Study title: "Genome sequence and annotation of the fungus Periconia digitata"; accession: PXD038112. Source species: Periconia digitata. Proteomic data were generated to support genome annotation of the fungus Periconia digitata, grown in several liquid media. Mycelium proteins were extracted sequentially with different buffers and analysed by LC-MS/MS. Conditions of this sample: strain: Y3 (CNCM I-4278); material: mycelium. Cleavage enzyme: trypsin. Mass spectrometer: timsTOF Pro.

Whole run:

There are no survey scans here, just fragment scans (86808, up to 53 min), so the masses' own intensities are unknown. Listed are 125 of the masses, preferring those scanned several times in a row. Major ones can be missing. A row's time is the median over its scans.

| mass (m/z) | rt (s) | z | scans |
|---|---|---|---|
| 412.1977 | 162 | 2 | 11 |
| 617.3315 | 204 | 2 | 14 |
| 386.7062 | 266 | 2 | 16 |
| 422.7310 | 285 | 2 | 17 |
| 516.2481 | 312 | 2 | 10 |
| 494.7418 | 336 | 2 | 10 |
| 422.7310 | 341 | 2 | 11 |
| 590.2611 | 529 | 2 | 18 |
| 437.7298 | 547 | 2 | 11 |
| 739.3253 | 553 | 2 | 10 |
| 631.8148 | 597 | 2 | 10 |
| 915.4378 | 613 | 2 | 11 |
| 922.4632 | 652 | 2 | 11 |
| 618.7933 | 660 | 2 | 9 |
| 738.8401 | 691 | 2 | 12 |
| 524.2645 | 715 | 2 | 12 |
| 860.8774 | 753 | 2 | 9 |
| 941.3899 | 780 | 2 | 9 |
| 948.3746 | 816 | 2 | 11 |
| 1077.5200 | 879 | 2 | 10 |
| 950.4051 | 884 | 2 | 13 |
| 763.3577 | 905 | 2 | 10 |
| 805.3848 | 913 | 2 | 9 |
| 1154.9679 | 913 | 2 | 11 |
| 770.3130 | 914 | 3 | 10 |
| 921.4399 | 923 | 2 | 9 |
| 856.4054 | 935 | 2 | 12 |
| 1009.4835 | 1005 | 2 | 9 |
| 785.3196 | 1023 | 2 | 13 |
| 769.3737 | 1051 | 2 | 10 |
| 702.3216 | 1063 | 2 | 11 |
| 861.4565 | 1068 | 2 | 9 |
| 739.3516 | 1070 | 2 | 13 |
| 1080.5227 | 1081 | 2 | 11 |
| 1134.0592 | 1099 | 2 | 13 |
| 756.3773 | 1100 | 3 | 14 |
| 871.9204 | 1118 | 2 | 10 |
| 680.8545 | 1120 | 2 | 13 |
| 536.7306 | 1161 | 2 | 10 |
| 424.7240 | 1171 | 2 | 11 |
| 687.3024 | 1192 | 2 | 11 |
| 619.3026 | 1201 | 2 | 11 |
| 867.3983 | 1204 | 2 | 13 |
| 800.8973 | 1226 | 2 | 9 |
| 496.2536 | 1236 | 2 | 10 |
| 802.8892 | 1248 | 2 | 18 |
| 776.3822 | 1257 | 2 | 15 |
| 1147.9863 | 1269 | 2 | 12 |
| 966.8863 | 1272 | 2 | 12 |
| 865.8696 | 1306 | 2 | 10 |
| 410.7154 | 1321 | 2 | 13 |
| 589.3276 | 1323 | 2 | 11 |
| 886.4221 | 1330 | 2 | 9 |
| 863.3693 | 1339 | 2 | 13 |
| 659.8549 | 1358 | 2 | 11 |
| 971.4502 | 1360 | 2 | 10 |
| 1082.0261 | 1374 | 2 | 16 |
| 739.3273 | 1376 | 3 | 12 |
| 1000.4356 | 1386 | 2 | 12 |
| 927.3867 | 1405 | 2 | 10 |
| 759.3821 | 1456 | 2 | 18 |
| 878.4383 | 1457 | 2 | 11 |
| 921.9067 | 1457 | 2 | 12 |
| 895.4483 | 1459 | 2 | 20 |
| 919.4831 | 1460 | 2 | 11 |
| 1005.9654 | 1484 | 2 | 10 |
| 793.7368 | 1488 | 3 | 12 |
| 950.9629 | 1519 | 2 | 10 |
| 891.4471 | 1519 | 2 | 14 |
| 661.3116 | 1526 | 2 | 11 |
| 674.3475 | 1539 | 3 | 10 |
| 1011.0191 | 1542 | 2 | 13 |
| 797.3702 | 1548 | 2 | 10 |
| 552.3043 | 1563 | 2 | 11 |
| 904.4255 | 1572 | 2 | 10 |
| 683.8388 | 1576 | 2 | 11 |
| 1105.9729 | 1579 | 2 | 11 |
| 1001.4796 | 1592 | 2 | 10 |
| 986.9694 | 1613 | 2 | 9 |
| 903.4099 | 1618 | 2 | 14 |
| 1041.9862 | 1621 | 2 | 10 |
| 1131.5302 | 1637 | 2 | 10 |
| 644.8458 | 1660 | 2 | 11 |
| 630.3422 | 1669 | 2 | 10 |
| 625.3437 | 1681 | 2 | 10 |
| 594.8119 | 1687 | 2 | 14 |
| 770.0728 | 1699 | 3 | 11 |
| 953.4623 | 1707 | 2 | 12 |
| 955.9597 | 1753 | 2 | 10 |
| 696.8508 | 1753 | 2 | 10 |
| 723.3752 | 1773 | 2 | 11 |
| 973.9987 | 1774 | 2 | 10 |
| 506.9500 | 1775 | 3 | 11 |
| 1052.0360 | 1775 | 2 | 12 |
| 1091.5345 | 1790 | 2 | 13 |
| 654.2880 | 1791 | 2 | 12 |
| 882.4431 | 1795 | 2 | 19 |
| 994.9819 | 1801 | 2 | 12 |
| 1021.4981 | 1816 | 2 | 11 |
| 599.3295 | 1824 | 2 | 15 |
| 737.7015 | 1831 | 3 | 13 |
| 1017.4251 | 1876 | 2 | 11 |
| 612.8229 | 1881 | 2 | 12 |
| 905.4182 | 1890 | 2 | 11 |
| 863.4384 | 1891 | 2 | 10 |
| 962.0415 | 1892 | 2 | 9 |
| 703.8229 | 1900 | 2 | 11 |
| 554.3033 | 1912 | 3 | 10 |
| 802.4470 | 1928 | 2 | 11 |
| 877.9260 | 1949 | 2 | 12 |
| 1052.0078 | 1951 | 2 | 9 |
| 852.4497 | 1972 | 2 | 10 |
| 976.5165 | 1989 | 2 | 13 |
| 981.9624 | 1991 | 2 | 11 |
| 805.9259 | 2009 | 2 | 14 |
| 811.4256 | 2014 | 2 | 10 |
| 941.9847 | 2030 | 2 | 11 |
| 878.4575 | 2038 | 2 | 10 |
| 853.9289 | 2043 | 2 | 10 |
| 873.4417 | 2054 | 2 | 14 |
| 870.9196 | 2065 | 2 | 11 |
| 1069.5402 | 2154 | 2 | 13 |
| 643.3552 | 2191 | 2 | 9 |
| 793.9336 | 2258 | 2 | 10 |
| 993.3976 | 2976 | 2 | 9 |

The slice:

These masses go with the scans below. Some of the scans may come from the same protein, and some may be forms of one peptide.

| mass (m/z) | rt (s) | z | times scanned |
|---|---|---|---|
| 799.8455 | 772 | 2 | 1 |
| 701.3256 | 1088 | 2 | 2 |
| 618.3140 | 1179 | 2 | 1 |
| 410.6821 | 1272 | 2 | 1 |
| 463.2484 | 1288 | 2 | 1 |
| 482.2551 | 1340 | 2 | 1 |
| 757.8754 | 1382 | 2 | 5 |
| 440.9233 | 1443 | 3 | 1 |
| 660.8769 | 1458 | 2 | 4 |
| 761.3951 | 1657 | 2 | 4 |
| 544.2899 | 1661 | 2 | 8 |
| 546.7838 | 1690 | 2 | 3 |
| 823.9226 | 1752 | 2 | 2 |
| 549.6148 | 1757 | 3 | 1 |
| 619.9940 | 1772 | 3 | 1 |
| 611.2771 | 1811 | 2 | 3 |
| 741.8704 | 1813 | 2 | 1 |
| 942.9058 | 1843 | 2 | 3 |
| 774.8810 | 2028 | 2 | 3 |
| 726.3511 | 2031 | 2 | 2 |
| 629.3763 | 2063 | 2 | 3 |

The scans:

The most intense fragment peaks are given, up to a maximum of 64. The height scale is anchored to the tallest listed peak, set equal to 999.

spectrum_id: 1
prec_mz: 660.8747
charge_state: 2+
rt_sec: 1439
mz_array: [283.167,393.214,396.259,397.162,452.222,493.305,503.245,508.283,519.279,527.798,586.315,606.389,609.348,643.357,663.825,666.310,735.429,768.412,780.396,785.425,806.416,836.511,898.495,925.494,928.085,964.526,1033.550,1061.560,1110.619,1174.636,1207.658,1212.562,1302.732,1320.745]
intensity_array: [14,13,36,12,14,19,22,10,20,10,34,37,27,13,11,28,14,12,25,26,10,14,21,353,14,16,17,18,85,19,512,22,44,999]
Peptide call: LPGKPIEYYLK
Estimated confidence: secure, 99%
Protein: sphingolipid C(9)-methyltransferase (PDIGIT_LOCUS14685, A0A9W4UW77)
Ions assigned:
- 396.259: b(4)
- 493.305: b(5)
- 503.245: internal PIEY
- 586.315: y(4)
- 606.389: b(6)
- 666.310: internal PIEYY
- 735.429: b(7)
- 898.495: b(8)
- 925.494: y(7)
- 1061.560: b(9)
- 1110.619: y(9)
- 1174.636: b(10)
- 1207.658: y(10)
- 1320.745: precursor

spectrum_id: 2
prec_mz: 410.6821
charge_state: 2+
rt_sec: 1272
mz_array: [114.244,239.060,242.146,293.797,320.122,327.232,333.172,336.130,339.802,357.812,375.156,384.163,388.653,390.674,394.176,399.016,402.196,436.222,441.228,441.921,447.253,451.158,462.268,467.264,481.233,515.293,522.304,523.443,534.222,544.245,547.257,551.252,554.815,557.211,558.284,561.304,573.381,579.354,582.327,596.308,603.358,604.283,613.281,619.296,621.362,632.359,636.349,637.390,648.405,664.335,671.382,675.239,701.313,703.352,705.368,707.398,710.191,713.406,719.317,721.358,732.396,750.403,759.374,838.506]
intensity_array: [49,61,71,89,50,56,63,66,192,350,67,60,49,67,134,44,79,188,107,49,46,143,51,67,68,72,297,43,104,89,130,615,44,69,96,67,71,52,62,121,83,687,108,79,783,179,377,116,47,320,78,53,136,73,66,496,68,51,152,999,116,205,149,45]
Peptide call: none found

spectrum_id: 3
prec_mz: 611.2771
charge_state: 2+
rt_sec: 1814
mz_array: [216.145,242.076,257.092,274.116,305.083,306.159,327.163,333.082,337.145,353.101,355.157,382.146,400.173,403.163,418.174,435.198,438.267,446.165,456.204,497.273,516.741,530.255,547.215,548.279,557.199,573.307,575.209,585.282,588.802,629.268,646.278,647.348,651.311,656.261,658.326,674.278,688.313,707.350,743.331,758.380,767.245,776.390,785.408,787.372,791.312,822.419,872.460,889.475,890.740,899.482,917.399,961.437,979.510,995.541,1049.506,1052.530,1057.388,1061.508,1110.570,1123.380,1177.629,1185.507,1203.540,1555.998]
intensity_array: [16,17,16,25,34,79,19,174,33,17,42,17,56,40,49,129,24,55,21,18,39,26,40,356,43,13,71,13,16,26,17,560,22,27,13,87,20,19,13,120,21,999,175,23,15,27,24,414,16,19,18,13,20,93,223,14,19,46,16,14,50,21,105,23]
Peptide call: GDC[+57.0215]LEVLEMR
Estimated confidence: secure, 99%
Protein: sphingolipid C(9)-methyltransferase (PDIGIT_LOCUS14685, A0A9W4UW77)
Ions assigned:
- 305.083: a(3)
- 306.159: y(2)
- 333.082: b(3)
- 403.163: internal C[+57.0215]LE
- 418.174: y(3)-NH3
- 435.198: y(3)
- 446.165: b(4)
- 516.741: y(8)-NH3²⁺
- 547.215: a(5)
- 548.279: y(4)
- 557.199: b(5)-H2O
- 575.209: b(5)
- 646.278: a(6)
- 647.348: y(5)
- 656.261: b(6)-H2O
- 674.278: b(6)
- 758.380: y(6)-H2O
- 776.390: y(6)
- 787.372: b(7)
- 872.460: y(7)-NH3
- 889.475: y(7)
- 1049.506: y(8)

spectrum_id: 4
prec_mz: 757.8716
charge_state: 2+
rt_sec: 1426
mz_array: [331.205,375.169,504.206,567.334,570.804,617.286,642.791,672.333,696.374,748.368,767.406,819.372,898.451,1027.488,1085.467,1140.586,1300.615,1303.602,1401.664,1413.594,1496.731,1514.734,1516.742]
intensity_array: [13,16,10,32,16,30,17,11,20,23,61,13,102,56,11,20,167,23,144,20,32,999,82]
Peptide call: ITC[+57.0215]LEMAEHVGVR
Estimated confidence: secure, 99%
Protein: sphingolipid C(9)-methyltransferase (PDIGIT_LOCUS14685, A0A9W4UW77)
Ions assigned:
- 331.205: y(3)
- 375.169: b(3)
- 504.206: internal TC[+57.0215]LE
- 567.334: y(5)
- 570.804: y(10)²⁺
- 617.286: b(5)
- 696.374: y(6)
- 767.406: y(7)
- 819.372: b(7)
- 898.451: y(8)
- 1027.488: y(9)
- 1085.467: b(9)
- 1140.586: y(10)
- 1300.615: y(11)
- 1401.664: y(12)
- 1514.734: precursor

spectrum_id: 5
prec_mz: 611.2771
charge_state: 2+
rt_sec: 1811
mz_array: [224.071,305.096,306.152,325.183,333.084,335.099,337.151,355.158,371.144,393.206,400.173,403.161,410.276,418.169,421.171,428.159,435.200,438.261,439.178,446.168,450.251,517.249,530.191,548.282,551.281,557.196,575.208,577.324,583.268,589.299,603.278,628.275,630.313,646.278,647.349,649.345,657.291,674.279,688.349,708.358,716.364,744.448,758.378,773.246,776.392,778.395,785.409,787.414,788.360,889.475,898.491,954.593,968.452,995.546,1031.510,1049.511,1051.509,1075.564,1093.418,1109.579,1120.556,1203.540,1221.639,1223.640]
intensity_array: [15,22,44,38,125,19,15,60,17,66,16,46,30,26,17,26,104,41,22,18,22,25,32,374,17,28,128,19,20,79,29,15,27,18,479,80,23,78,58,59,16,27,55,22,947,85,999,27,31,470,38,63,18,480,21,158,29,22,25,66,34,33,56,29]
The same precursor as scan 3 and at about the same time. Recurring here: that scan's b(5), b(6), y(3), y(4), y(5), y(6), y(7) and y(8).
Peptide call: GDC[+57.0215]LEVLEMR
Estimated confidence: secure, 99%
Protein: sphingolipid C(9)-methyltransferase (PDIGIT_LOCUS14685, A0A9W4UW77)
Ions assigned:
- 333.084: b(3)
- 403.161: internal C[+57.0215]LE
- 418.169: y(3)-NH3
- 428.159: b(4)-H2O
- 435.200: y(3)
- 446.168: b(4)
- 548.282: y(4)
- 557.196: b(5)-H2O
- 575.208: b(5)
- 646.278: a(6)
- 647.349: y(5)
- 674.279: b(6)
- 758.378: y(6)-H2O
- 776.392: y(6)
- 889.475: y(7)
- 1049.511: y(8)

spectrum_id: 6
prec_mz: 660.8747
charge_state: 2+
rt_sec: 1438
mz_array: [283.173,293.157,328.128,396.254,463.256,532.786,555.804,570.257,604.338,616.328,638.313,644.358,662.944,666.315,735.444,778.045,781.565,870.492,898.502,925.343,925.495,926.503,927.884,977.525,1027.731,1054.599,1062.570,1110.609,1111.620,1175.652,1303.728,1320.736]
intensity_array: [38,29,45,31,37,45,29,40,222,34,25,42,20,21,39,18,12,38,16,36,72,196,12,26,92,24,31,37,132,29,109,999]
The same precursor as scan 1 and at about the same time. The peaks in common include scan 1's b(4), b(7), b(8), y(7) and y(9).
Peptide call: LPGKPIEYYLK
Estimated confidence: secure, 99%
Protein: sphingolipid C(9)-methyltransferase (PDIGIT_LOCUS14685, A0A9W4UW77)
Ions assigned:
- 396.254: b(4)
- 463.256: y(7)²⁺
- 555.804: y(9)²⁺
- 604.338: y(10)²⁺
- 735.444: b(7)
- 898.502: b(8)
- 925.495: y(7)
- 1110.609: y(9)

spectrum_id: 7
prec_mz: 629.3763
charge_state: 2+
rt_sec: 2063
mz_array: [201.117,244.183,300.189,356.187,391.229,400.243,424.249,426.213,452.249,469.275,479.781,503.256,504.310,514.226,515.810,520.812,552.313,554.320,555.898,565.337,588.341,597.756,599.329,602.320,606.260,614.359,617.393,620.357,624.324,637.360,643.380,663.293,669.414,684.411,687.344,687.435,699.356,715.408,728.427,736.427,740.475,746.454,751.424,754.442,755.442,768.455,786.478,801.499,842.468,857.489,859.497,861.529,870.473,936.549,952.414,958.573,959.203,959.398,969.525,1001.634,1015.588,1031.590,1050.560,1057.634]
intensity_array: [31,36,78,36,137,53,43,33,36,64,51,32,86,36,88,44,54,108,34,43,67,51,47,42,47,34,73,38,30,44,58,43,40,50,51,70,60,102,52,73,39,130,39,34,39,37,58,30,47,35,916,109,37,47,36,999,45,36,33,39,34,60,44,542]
Peptide call: SIVVNQLLFPK
Estimated confidence: secure, 99%
Protein: ArsA/GET3 Anion-transporting ATPase-like domain-containing protein (PDIGIT_LOCUS3847, A0A9W4XS58)
Ions assigned:
- 300.189: b(3)
- 356.187: internal NQL
- 391.229: y(3)
- 469.275: internal NQLL
- 479.781: y(8)²⁺
- 504.310: y(4)
- 520.812: y(9)-NH3²⁺
- 617.393: y(5)
- 624.324: b(6)-NH3
- 728.427: y(6)-NH3
- 736.427: b(7)-H2O
- 754.442: b(7)
- 842.468: y(7)-NH3
- 859.497: y(7)
- 958.573: y(8)
- 1057.634: y(9)

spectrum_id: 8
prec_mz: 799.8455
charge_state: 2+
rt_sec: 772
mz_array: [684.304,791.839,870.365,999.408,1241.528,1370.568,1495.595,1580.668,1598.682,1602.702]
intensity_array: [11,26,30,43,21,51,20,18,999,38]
Peptide call: LDEELEGEHDDAAR
Estimated confidence: probable, 90%
Protein: Zinc finger protein 830 (PDIGIT_LOCUS4872, A0A9W4UA23)
Ions assigned:
- 684.304: y(6)
- 870.365: y(8)
- 999.408: y(9)
- 1241.528: y(11)
- 1370.568: y(12)
- 1598.682: precursor

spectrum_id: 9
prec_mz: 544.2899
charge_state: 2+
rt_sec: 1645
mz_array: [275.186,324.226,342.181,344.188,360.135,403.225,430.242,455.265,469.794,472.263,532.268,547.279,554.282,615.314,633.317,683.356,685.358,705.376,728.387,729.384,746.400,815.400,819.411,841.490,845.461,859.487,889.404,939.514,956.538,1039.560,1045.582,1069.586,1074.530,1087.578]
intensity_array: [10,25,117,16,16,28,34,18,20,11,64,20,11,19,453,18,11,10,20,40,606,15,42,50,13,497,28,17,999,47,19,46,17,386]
Peptide call: MPLLTEEVR
Estimated confidence: secure, 99%
Protein: ArsA/GET3 Anion-transporting ATPase-like domain-containing protein (PDIGIT_LOCUS3847, A0A9W4XS58)
Ions assigned:
- 324.226: internal PLL
- 342.181: b(3)
- 360.135: internal TEE
- 403.225: y(3)
- 430.242: y(7)²⁺
- 455.265: b(4)
- 532.268: y(4)
- 615.314: y(5)-H2O
- 633.317: y(5)
- 683.356: internal PLLTEE
- 685.358: b(6)
- 728.387: y(6)-H2O
- 729.384: y(6)-NH3
- 746.400: y(6)
- 841.490: y(7)-H2O
- 859.487: y(7)
- 939.514: y(8)-NH3
- 956.538: y(8)
- 1087.578: precursor

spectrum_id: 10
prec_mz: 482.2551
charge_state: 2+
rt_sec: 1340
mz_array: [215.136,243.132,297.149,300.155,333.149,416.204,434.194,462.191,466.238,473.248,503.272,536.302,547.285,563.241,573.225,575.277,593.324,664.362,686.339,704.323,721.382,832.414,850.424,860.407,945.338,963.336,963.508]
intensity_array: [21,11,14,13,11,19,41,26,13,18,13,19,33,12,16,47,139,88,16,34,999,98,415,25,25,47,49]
Peptide call: LEGAGFEIK
Estimated confidence: secure, 99%
Protein: sphingolipid C(9)-methyltransferase (PDIGIT_LOCUS14685, A0A9W4UW77)
Ions assigned:
- 215.136: a(2)
- 243.132: b(2)
- 300.155: b(3)
- 473.248: precursor-H2O²⁺
- 536.302: y(4)
- 547.285: a(6)
- 575.277: b(6)
- 593.324: y(5)
- 664.362: y(6)
- 704.323: b(7)
- 721.382: y(7)
- 832.414: y(8)-H2O
- 850.424: y(8)
- 963.508: precursor

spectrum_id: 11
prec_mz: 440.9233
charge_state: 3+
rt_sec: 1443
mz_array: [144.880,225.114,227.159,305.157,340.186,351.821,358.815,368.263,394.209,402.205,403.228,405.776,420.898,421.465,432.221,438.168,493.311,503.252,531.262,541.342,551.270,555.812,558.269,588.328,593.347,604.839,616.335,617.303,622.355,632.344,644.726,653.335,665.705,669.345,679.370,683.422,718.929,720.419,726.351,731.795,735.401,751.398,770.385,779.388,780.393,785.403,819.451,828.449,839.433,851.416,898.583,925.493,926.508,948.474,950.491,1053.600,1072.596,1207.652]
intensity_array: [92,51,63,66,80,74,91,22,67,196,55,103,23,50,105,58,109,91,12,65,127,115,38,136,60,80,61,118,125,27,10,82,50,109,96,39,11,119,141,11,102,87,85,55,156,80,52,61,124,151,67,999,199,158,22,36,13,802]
Same neutral mass as scan 1, in a different charge state and at about the same time. Shared peaks include that scan's b(5), y(7) and y(10).
Peptide call: LPGKPIEYYLK
Estimated confidence: probable, 90%
Protein: sphingolipid C(9)-methyltransferase (PDIGIT_LOCUS14685, A0A9W4UW77)
Ions assigned:
- 340.186: internal PIE
- 403.228: y(10)³⁺
- 493.311: b(5)
- 503.252: internal PIEY
- 555.812: y(9)²⁺
- 622.355: internal PGKPIE
- 828.449: y(6)
- 925.493: y(7)
- 1053.600: y(8)
- 1207.652: y(10)

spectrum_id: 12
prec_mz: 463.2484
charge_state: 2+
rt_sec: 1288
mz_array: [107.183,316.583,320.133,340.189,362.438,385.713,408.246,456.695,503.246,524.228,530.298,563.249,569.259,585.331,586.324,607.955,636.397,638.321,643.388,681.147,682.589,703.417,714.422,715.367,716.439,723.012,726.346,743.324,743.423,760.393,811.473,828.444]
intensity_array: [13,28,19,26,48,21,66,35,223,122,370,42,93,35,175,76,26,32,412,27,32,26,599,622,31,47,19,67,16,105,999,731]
Against scan 1, this peptide measures about 395.25 Da lighter. Recurring here: scan 1's y(4). Moved by the same mass: that scan's b(8) to 503.246 (b(4) here), y(9) to 715.367 (y(5) here).
Peptide call: PIEYYLK
Estimated confidence: probable, 90%
Protein: sphingolipid C(9)-methyltransferase (PDIGIT_LOCUS14685, A0A9W4UW77)
Ions assigned:
- 340.189: b(3)
- 503.246: b(4)
- 569.259: internal IEYY
- 586.324: y(4)
- 715.367: y(5)
- 828.444: y(6)

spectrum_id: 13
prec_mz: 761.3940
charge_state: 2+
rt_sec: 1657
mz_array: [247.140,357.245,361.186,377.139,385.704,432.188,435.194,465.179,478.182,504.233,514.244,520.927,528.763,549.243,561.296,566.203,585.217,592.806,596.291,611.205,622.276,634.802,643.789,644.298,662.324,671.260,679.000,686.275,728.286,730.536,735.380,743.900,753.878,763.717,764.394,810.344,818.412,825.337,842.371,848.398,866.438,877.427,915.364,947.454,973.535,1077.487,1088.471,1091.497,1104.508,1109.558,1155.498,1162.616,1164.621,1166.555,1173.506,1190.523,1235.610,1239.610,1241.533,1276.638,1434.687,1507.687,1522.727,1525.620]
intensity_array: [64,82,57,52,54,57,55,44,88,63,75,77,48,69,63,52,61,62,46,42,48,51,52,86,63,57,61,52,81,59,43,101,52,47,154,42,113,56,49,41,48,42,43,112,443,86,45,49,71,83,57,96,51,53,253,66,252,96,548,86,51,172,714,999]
Peptide call: unknown

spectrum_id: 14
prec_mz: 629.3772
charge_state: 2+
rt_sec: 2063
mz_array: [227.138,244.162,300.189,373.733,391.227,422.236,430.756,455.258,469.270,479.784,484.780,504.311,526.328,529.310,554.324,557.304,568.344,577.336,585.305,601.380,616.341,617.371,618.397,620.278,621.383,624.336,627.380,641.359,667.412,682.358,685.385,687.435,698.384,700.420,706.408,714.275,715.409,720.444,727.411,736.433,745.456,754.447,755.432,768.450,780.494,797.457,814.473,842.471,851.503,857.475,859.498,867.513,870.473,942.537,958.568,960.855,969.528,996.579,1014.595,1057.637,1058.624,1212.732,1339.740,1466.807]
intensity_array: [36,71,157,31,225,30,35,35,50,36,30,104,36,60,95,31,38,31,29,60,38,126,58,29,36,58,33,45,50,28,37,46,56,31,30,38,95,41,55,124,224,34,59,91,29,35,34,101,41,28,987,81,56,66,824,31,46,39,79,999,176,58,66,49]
Same precursor as scan 7 and at about the same time. The peaks in common include that scan's b(3), b(7), y(3), y(4), y(7), y(8), y(8)²⁺ and y(9).
Peptide call: SIVVNQLLFPK
Estimated confidence: secure, 99%
Protein: ArsA/GET3 Anion-transporting ATPase-like domain-containing protein (PDIGIT_LOCUS3847, A0A9W4XS58)
Ions assigned:
- 227.138: y(2)-NH3
- 244.162: y(2)
- 300.189: b(3)
- 391.227: y(3)
- 455.258: internal VNQL
- 479.784: y(8)²⁺
- 504.311: y(4)
- 529.310: y(9)²⁺
- 624.336: b(6)-NH3
- 641.359: b(6)
- 736.433: b(7)-H2O
- 745.456: y(6)
- 754.447: b(7)
- 842.471: y(7)-NH3
- 859.498: y(7)
- 867.513: b(8)
- 958.568: y(8)
- 996.579: b(9)-H2O
- 1014.595: b(9)
- 1057.637: y(9)

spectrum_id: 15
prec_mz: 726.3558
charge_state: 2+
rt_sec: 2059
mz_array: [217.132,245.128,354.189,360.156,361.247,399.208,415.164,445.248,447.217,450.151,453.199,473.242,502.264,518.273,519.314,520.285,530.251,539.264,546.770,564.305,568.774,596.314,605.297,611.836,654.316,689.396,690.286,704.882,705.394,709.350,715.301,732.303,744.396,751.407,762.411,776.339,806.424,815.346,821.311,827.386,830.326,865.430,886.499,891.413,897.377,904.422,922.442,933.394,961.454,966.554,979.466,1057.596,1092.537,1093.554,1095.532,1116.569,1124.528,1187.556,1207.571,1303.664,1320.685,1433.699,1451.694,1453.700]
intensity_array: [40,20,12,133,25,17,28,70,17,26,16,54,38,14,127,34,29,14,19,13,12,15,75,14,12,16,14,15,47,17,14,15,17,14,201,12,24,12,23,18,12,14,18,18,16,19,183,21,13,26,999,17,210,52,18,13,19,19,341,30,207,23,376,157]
Peptide call: MLDIGC[+57.0215]GWGTLTK
Estimated confidence: secure, 99%
Protein: sphingolipid C(9)-methyltransferase (PDIGIT_LOCUS14685, A0A9W4UW77)
Ions assigned:
- 245.128: b(2)
- 360.156: b(3)
- 361.247: y(3)
- 445.248: a(4)
- 473.242: b(4)
- 519.314: y(5)
- 546.770: y(10)²⁺
- 690.286: b(6)
- 705.394: y(6)
- 744.396: y(7)-H2O
- 762.411: y(7)
- 904.422: y(8)-H2O
- 922.442: y(8)
- 933.394: b(8)
- 961.454: y(9)-H2O
- 979.466: y(9)
- 1092.537: y(10)
- 1207.571: y(11)
- 1320.685: y(12)
- 1451.694: precursor

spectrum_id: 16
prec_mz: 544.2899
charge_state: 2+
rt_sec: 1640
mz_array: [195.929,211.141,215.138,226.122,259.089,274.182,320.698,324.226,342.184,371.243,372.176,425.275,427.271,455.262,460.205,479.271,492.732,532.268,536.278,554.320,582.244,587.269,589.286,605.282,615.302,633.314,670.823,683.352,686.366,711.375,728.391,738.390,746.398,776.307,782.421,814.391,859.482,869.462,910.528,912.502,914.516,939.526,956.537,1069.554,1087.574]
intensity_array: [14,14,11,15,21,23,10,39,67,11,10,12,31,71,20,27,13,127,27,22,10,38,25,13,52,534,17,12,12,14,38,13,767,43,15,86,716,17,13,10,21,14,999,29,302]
Same precursor as scan 9 and at about the same time. The peaks in common include that scan's b(3), b(4), y(4), y(5), y(6), y(7) and y(8).
Peptide call: MPLLTEEVR
Estimated confidence: secure, 99%
Protein: ArsA/GET3 Anion-transporting ATPase-like domain-containing protein (PDIGIT_LOCUS3847, A0A9W4XS58)
Ions assigned:
- 211.141: internal PL
- 215.138: internal LT
- 259.089: internal EE
- 274.182: y(2)
- 324.226: internal PLL
- 342.184: b(3)
- 425.275: internal PLLT
- 427.271: a(4)
- 455.262: b(4)
- 532.268: y(4)
- 615.302: y(5)-H2O
- 633.314: y(5)
- 683.352: internal PLLTEE
- 728.391: y(6)-H2O
- 746.398: y(6)
- 814.391: b(7)
- 859.482: y(7)
- 939.526: y(8)-NH3
- 956.537: y(8)
- 1087.574: precursor

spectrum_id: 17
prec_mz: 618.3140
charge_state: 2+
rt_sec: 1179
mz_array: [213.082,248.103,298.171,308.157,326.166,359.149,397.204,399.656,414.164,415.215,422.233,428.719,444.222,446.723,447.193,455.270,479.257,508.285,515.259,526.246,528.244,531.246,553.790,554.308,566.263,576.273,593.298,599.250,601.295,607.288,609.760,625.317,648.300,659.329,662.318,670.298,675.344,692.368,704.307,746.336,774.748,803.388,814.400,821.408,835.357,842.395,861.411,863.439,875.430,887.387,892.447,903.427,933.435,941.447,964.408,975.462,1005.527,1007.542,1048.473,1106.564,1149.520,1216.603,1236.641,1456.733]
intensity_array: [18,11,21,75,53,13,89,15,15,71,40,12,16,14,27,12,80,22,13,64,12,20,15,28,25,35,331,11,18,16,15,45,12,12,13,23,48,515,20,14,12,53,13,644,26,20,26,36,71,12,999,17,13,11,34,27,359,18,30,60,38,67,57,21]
Peptide call: ETIAEVNGQFK
Estimated confidence: secure, 99%
Protein: ArsA/GET3 Anion-transporting ATPase-like domain-containing protein (PDIGIT_LOCUS3847, A0A9W4XS58)
Ions assigned:
- 213.082: b(2)-H2O
- 326.166: b(3)-H2O
- 397.204: b(4)-H2O
- 415.215: b(4)
- 422.233: y(3)
- 446.723: y(8)²⁺
- 447.193: internal NGQF
- 479.257: y(4)
- 526.246: b(5)-H2O
- 553.790: y(10)²⁺
- 576.273: y(5)-NH3
- 593.298: y(5)
- 625.317: b(6)-H2O
- 675.344: y(6)-NH3
- 692.368: y(6)
- 803.388: y(7)-H2O
- 821.408: y(7)
- 892.447: y(8)
- 1005.527: y(9)
- 1106.564: y(10)

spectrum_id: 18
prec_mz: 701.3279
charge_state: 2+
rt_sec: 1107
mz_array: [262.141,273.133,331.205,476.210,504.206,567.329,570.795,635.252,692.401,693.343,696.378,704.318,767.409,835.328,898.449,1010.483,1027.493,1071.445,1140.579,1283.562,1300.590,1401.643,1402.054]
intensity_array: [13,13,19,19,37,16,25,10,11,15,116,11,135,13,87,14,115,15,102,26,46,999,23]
Relative to scan 4, the neutral mass is about 113.09 Da lighter. The peaks in common include that scan's y(5), y(6), y(7), y(8), y(9), y(10), y(10)²⁺ and y(11). Shifted by that mass: scan 4's b(5) to 504.206 (b(4) here).
Peptide call: TC[+57.0215]LEMAEHVGVR
Estimated confidence: secure, 99%
Protein: sphingolipid C(9)-methyltransferase (PDIGIT_LOCUS14685, A0A9W4UW77)
Ions assigned:
- 331.205: y(3)
- 476.210: a(4)
- 504.206: b(4)
- 567.329: y(5)
- 570.795: y(10)²⁺
- 635.252: b(5)
- 696.378: y(6)
- 767.409: y(7)
- 835.328: b(7)
- 898.449: y(8)
- 1010.483: y(9)-NH3
- 1027.493: y(9)
- 1071.445: b(9)
- 1140.579: y(10)
- 1283.562: y(11)-NH3
- 1300.590: y(11)
- 1401.643: precursor

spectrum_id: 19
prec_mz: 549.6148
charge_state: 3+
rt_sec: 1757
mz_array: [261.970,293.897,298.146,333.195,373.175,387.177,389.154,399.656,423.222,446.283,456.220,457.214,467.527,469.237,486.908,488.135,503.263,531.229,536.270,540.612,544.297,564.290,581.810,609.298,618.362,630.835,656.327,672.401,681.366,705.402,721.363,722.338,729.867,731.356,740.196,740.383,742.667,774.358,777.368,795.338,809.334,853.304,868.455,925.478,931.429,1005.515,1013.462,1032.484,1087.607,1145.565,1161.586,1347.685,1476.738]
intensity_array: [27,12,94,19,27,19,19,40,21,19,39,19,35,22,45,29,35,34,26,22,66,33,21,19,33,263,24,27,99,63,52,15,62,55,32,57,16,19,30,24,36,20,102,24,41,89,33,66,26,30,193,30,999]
Peptide call: GIDTVGVHYSATLWK
Estimated confidence: secure, 99%
Protein: sphingolipid C(9)-methyltransferase (PDIGIT_LOCUS14685, A0A9W4UW77)
Ions assigned:
- 333.195: y(2)
- 373.175: internal DTVG
- 446.283: y(3)
- 503.263: y(8)²⁺
- 618.362: y(5)
- 630.835: y(11)²⁺
- 681.366: y(12)²⁺
- 705.402: y(6)
- 729.867: y(13)-H2O²⁺
- 868.455: y(7)
- 1005.515: y(8)
- 1161.586: y(10)
- 1476.738: y(13)

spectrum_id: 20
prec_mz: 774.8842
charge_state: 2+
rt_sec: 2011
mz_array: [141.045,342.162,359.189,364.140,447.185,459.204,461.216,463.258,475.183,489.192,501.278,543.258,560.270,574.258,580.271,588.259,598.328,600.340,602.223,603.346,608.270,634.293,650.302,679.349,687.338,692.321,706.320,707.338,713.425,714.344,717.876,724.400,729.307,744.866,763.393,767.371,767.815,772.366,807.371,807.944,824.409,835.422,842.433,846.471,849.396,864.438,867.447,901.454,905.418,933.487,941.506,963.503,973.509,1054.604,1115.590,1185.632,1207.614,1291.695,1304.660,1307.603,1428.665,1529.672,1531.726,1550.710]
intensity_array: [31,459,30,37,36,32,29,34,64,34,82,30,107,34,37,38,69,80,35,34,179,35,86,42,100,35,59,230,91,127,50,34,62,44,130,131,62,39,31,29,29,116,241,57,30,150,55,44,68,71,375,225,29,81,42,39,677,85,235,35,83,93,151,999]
Peptide call: FSEMLVKPFQPPE
Estimated confidence: secure, 99%
Protein: ArsA/GET3 Anion-transporting ATPase-like domain-containing protein (PDIGIT_LOCUS3847, A0A9W4XS58)
Ions assigned:
- 342.162: y(3)
- 501.278: internal KPFQ
- 608.270: b(5)
- 707.338: b(6)
- 714.344: y(6)
- 824.409: y(7)-H2O
- 835.422: b(7)
- 842.433: y(7)
- 941.506: y(8)
- 1054.604: y(9)
- 1185.632: y(10)
- 1207.614: b(10)
- 1304.660: b(11)

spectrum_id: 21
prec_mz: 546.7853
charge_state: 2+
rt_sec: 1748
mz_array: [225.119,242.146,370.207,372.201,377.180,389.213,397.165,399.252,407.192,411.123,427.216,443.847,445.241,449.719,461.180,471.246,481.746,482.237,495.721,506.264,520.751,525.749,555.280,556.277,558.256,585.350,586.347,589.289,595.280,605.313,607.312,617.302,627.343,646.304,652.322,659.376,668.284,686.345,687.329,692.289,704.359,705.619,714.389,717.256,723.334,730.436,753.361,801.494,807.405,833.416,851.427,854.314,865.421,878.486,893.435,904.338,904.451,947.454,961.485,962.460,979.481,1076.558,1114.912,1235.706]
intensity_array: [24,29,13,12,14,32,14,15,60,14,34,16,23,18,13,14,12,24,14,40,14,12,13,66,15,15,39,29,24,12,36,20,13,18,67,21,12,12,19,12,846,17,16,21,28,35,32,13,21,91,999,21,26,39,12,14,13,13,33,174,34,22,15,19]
Peptide call: LQFPTVMEK
Estimated confidence: secure, 99%
Protein: ArsA/GET3 Anion-transporting ATPase-like domain-containing protein (PDIGIT_LOCUS3847, A0A9W4XS58)
Ions assigned:
- 225.119: b(2)-NH3
- 242.146: b(2)
- 389.213: b(3)
- 407.192: y(3)
- 445.241: internal FPTV
- 506.264: y(4)
- 558.256: internal PTVME
- 589.289: y(5)-H2O
- 607.312: y(5)
- 686.345: y(6)-H2O
- 687.329: y(6)-NH3
- 704.359: y(6)
- 833.416: y(7)-H2O
- 851.427: y(7)
- 961.485: y(8)-H2O
- 962.460: y(8)-NH3
- 979.481: y(8)

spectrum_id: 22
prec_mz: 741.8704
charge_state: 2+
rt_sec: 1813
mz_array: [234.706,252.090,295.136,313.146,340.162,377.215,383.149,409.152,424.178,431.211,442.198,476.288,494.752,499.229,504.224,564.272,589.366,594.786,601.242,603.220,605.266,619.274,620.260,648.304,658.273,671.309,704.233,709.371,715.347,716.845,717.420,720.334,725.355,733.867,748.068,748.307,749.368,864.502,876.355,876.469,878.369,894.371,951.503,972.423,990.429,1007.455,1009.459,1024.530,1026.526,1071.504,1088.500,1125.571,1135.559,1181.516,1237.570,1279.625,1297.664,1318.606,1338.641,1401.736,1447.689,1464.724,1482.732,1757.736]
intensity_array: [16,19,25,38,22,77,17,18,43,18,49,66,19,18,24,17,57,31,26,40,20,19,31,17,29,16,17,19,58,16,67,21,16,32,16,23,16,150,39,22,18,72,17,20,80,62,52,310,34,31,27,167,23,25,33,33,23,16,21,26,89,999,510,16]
Peptide call: QGTATC[+57.0215]FQIVMVK
Estimated confidence: secure, 99%
Protein: sphingolipid C(9)-methyltransferase (PDIGIT_LOCUS14685, A0A9W4UW77)
Ions assigned:
- 340.162: b(4)-H2O
- 377.215: y(3)
- 409.152: internal TC[+57.0215]F
- 442.198: b(5)-NH3
- 476.288: y(4)
- 589.366: y(5)
- 601.242: b(6)-H2O
- 717.420: y(6)
- 748.307: b(7)-H2O
- 864.502: y(7)
- 876.355: b(8)-H2O
- 894.371: b(8)
- 990.429: b(9)-NH3
- 1007.455: b(9)
- 1024.530: y(8)
- 1088.500: b(10)-H2O
- 1125.571: y(9)
- 1237.570: b(11)
- 1279.625: y(11)-H2O
- 1297.664: y(11)
- 1318.606: b(12)-H2O
- 1482.732: precursor

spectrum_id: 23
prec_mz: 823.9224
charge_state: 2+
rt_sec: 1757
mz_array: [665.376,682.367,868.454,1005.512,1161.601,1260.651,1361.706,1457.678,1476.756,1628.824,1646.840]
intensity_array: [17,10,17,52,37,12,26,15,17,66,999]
The same neutral mass as scan 19, in a different charge state and at about the same time. Recurring here: that scan's y(7), y(8), y(10) and y(13).
Peptide call: GIDTVGVHYSATLWK
Estimated confidence: probable, 90%
Protein: sphingolipid C(9)-methyltransferase (PDIGIT_LOCUS14685, A0A9W4UW77)
Ions assigned:
- 868.454: y(7)
- 1005.512: y(8)
- 1161.601: y(10)
- 1260.651: y(11)
- 1361.706: y(12)
- 1476.756: y(13)
- 1646.840: precursor

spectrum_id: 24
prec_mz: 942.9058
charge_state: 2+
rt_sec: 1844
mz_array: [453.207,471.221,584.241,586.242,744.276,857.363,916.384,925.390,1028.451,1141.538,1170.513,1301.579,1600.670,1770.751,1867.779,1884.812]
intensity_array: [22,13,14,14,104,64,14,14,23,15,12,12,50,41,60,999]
Peptide call: NGIGEDQSNILC[+57.0215]MDYR
Estimated confidence: secure, 99%
Protein: sphingolipid C(9)-methyltransferase (PDIGIT_LOCUS14685, A0A9W4UW77)
Ions assigned:
- 453.207: y(3)
- 471.221: b(5)
- 584.241: y(4)
- 586.242: b(6)
- 744.276: y(5)
- 857.363: y(6)
- 1028.451: b(10)
- 1141.538: b(11)
- 1301.579: b(12)
- 1600.670: y(13)
- 1770.751: y(15)
- 1884.812: precursor

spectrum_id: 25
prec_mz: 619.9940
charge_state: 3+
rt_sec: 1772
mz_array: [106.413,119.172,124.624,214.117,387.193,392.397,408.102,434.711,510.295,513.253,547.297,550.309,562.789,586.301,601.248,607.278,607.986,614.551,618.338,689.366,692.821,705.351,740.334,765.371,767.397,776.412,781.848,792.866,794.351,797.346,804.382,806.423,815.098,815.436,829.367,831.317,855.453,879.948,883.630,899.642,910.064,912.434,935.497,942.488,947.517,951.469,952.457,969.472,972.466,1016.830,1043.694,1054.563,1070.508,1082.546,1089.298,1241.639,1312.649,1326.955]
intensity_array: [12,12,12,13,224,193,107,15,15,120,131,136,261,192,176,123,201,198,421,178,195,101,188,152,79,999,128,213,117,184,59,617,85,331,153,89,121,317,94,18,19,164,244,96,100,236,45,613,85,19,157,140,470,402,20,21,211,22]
Peptide call: VEGIHTQFGLSAALESAK
Estimated confidence: probable, 90%
Protein: sphingolipid C(9)-methyltransferase (PDIGIT_LOCUS14685, A0A9W4UW77)
Ions assigned:
- 547.297: y(11)²⁺
- 618.338: y(6)
- 689.366: y(7)
- 765.371: b(7)
- 776.412: y(8)
- 806.423: y(16)-H2O²⁺
- 815.436: y(16)²⁺
- 879.948: y(17)²⁺
- 912.434: b(8)
- 951.469: b(9)-H2O
- 952.457: b(9)-NH3
- 969.472: b(9)
- 1054.563: a(10)
- 1082.546: b(10)

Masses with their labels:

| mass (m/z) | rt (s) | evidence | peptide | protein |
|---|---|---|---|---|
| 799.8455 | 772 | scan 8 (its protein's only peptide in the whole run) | LDEELEGEHDDAAR | Zinc finger protein 830 (A0A9W4UA23) (rests on one peptide) |
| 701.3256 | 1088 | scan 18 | TC[+57.0215]LEMAEHVGVR | sphingolipid C(9)-methyltransferase (A0A9W4UW77) |
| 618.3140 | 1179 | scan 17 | ETIAEVNGQFK | ArsA/GET3 Anion-transporting ATPase-like domain-containing protein (A0A9W4XS58) |
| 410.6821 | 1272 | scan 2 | unknown | - |
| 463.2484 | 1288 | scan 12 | PIEYYLK | sphingolipid C(9)-methyltransferase (A0A9W4UW77) |
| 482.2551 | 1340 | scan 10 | LEGAGFEIK | sphingolipid C(9)-methyltransferase (A0A9W4UW77) |
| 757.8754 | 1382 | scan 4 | ITC[+57.0215]LEMAEHVGVR | sphingolipid C(9)-methyltransferase (A0A9W4UW77) |
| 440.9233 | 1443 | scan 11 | LPGKPIEYYLK | sphingolipid C(9)-methyltransferase (A0A9W4UW77) |
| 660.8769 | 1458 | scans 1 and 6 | LPGKPIEYYLK | sphingolipid C(9)-methyltransferase (A0A9W4UW77) |
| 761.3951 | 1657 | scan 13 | unknown | - |
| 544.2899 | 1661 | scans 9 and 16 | MPLLTEEVR | ArsA/GET3 Anion-transporting ATPase-like domain-containing protein (A0A9W4XS58) |
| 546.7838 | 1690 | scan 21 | LQFPTVMEK | ArsA/GET3 Anion-transporting ATPase-like domain-containing protein (A0A9W4XS58) |
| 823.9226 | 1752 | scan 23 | GIDTVGVHYSATLWK | sphingolipid C(9)-methyltransferase (A0A9W4UW77) |
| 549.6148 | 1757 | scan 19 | GIDTVGVHYSATLWK | sphingolipid C(9)-methyltransferase (A0A9W4UW77) |
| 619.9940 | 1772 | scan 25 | VEGIHTQFGLSAALESAK | sphingolipid C(9)-methyltransferase (A0A9W4UW77) |
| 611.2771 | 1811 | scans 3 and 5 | GDC[+57.0215]LEVLEMR | sphingolipid C(9)-methyltransferase (A0A9W4UW77) |
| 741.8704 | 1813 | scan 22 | QGTATC[+57.0215]FQIVMVK | sphingolipid C(9)-methyltransferase (A0A9W4UW77) |
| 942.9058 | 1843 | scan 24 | NGIGEDQSNILC[+57.0215]MDYR | sphingolipid C(9)-methyltransferase (A0A9W4UW77) |
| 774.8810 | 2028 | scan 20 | FSEMLVKPFQPPE | ArsA/GET3 Anion-transporting ATPase-like domain-containing protein (A0A9W4XS58) |
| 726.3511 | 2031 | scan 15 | MLDIGC[+57.0215]GWGTLTK | sphingolipid C(9)-methyltransferase (A0A9W4UW77) |
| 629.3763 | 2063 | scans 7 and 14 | SIVVNQLLFPK | ArsA/GET3 Anion-transporting ATPase-like domain-containing protein (A0A9W4XS58) |

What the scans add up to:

- Scans 1, 3, 4, 5, 6, 10, 11, 12, 15, 18, 19, 22, 23, 24 and 25: 11 peptides of sphingolipid C(9)-methyltransferase (PDIGIT_LOCUS14685, A0A9W4UW77). These scans cover residues 113-123, 157-166, 260-272, 302-317, 329-341, 403-426, 463-475 and 483-500 of its 507 residues.
- Scans 7, 9, 14, 16, 17, 20 and 21: 5 peptides of ArsA/GET3 Anion-transporting ATPase-like domain-containing protein (PDIGIT_LOCUS3847, A0A9W4XS58). These scans cover residues 169-177, 221-231, 268-278, 312-320 and 328-340 of its 340 residues.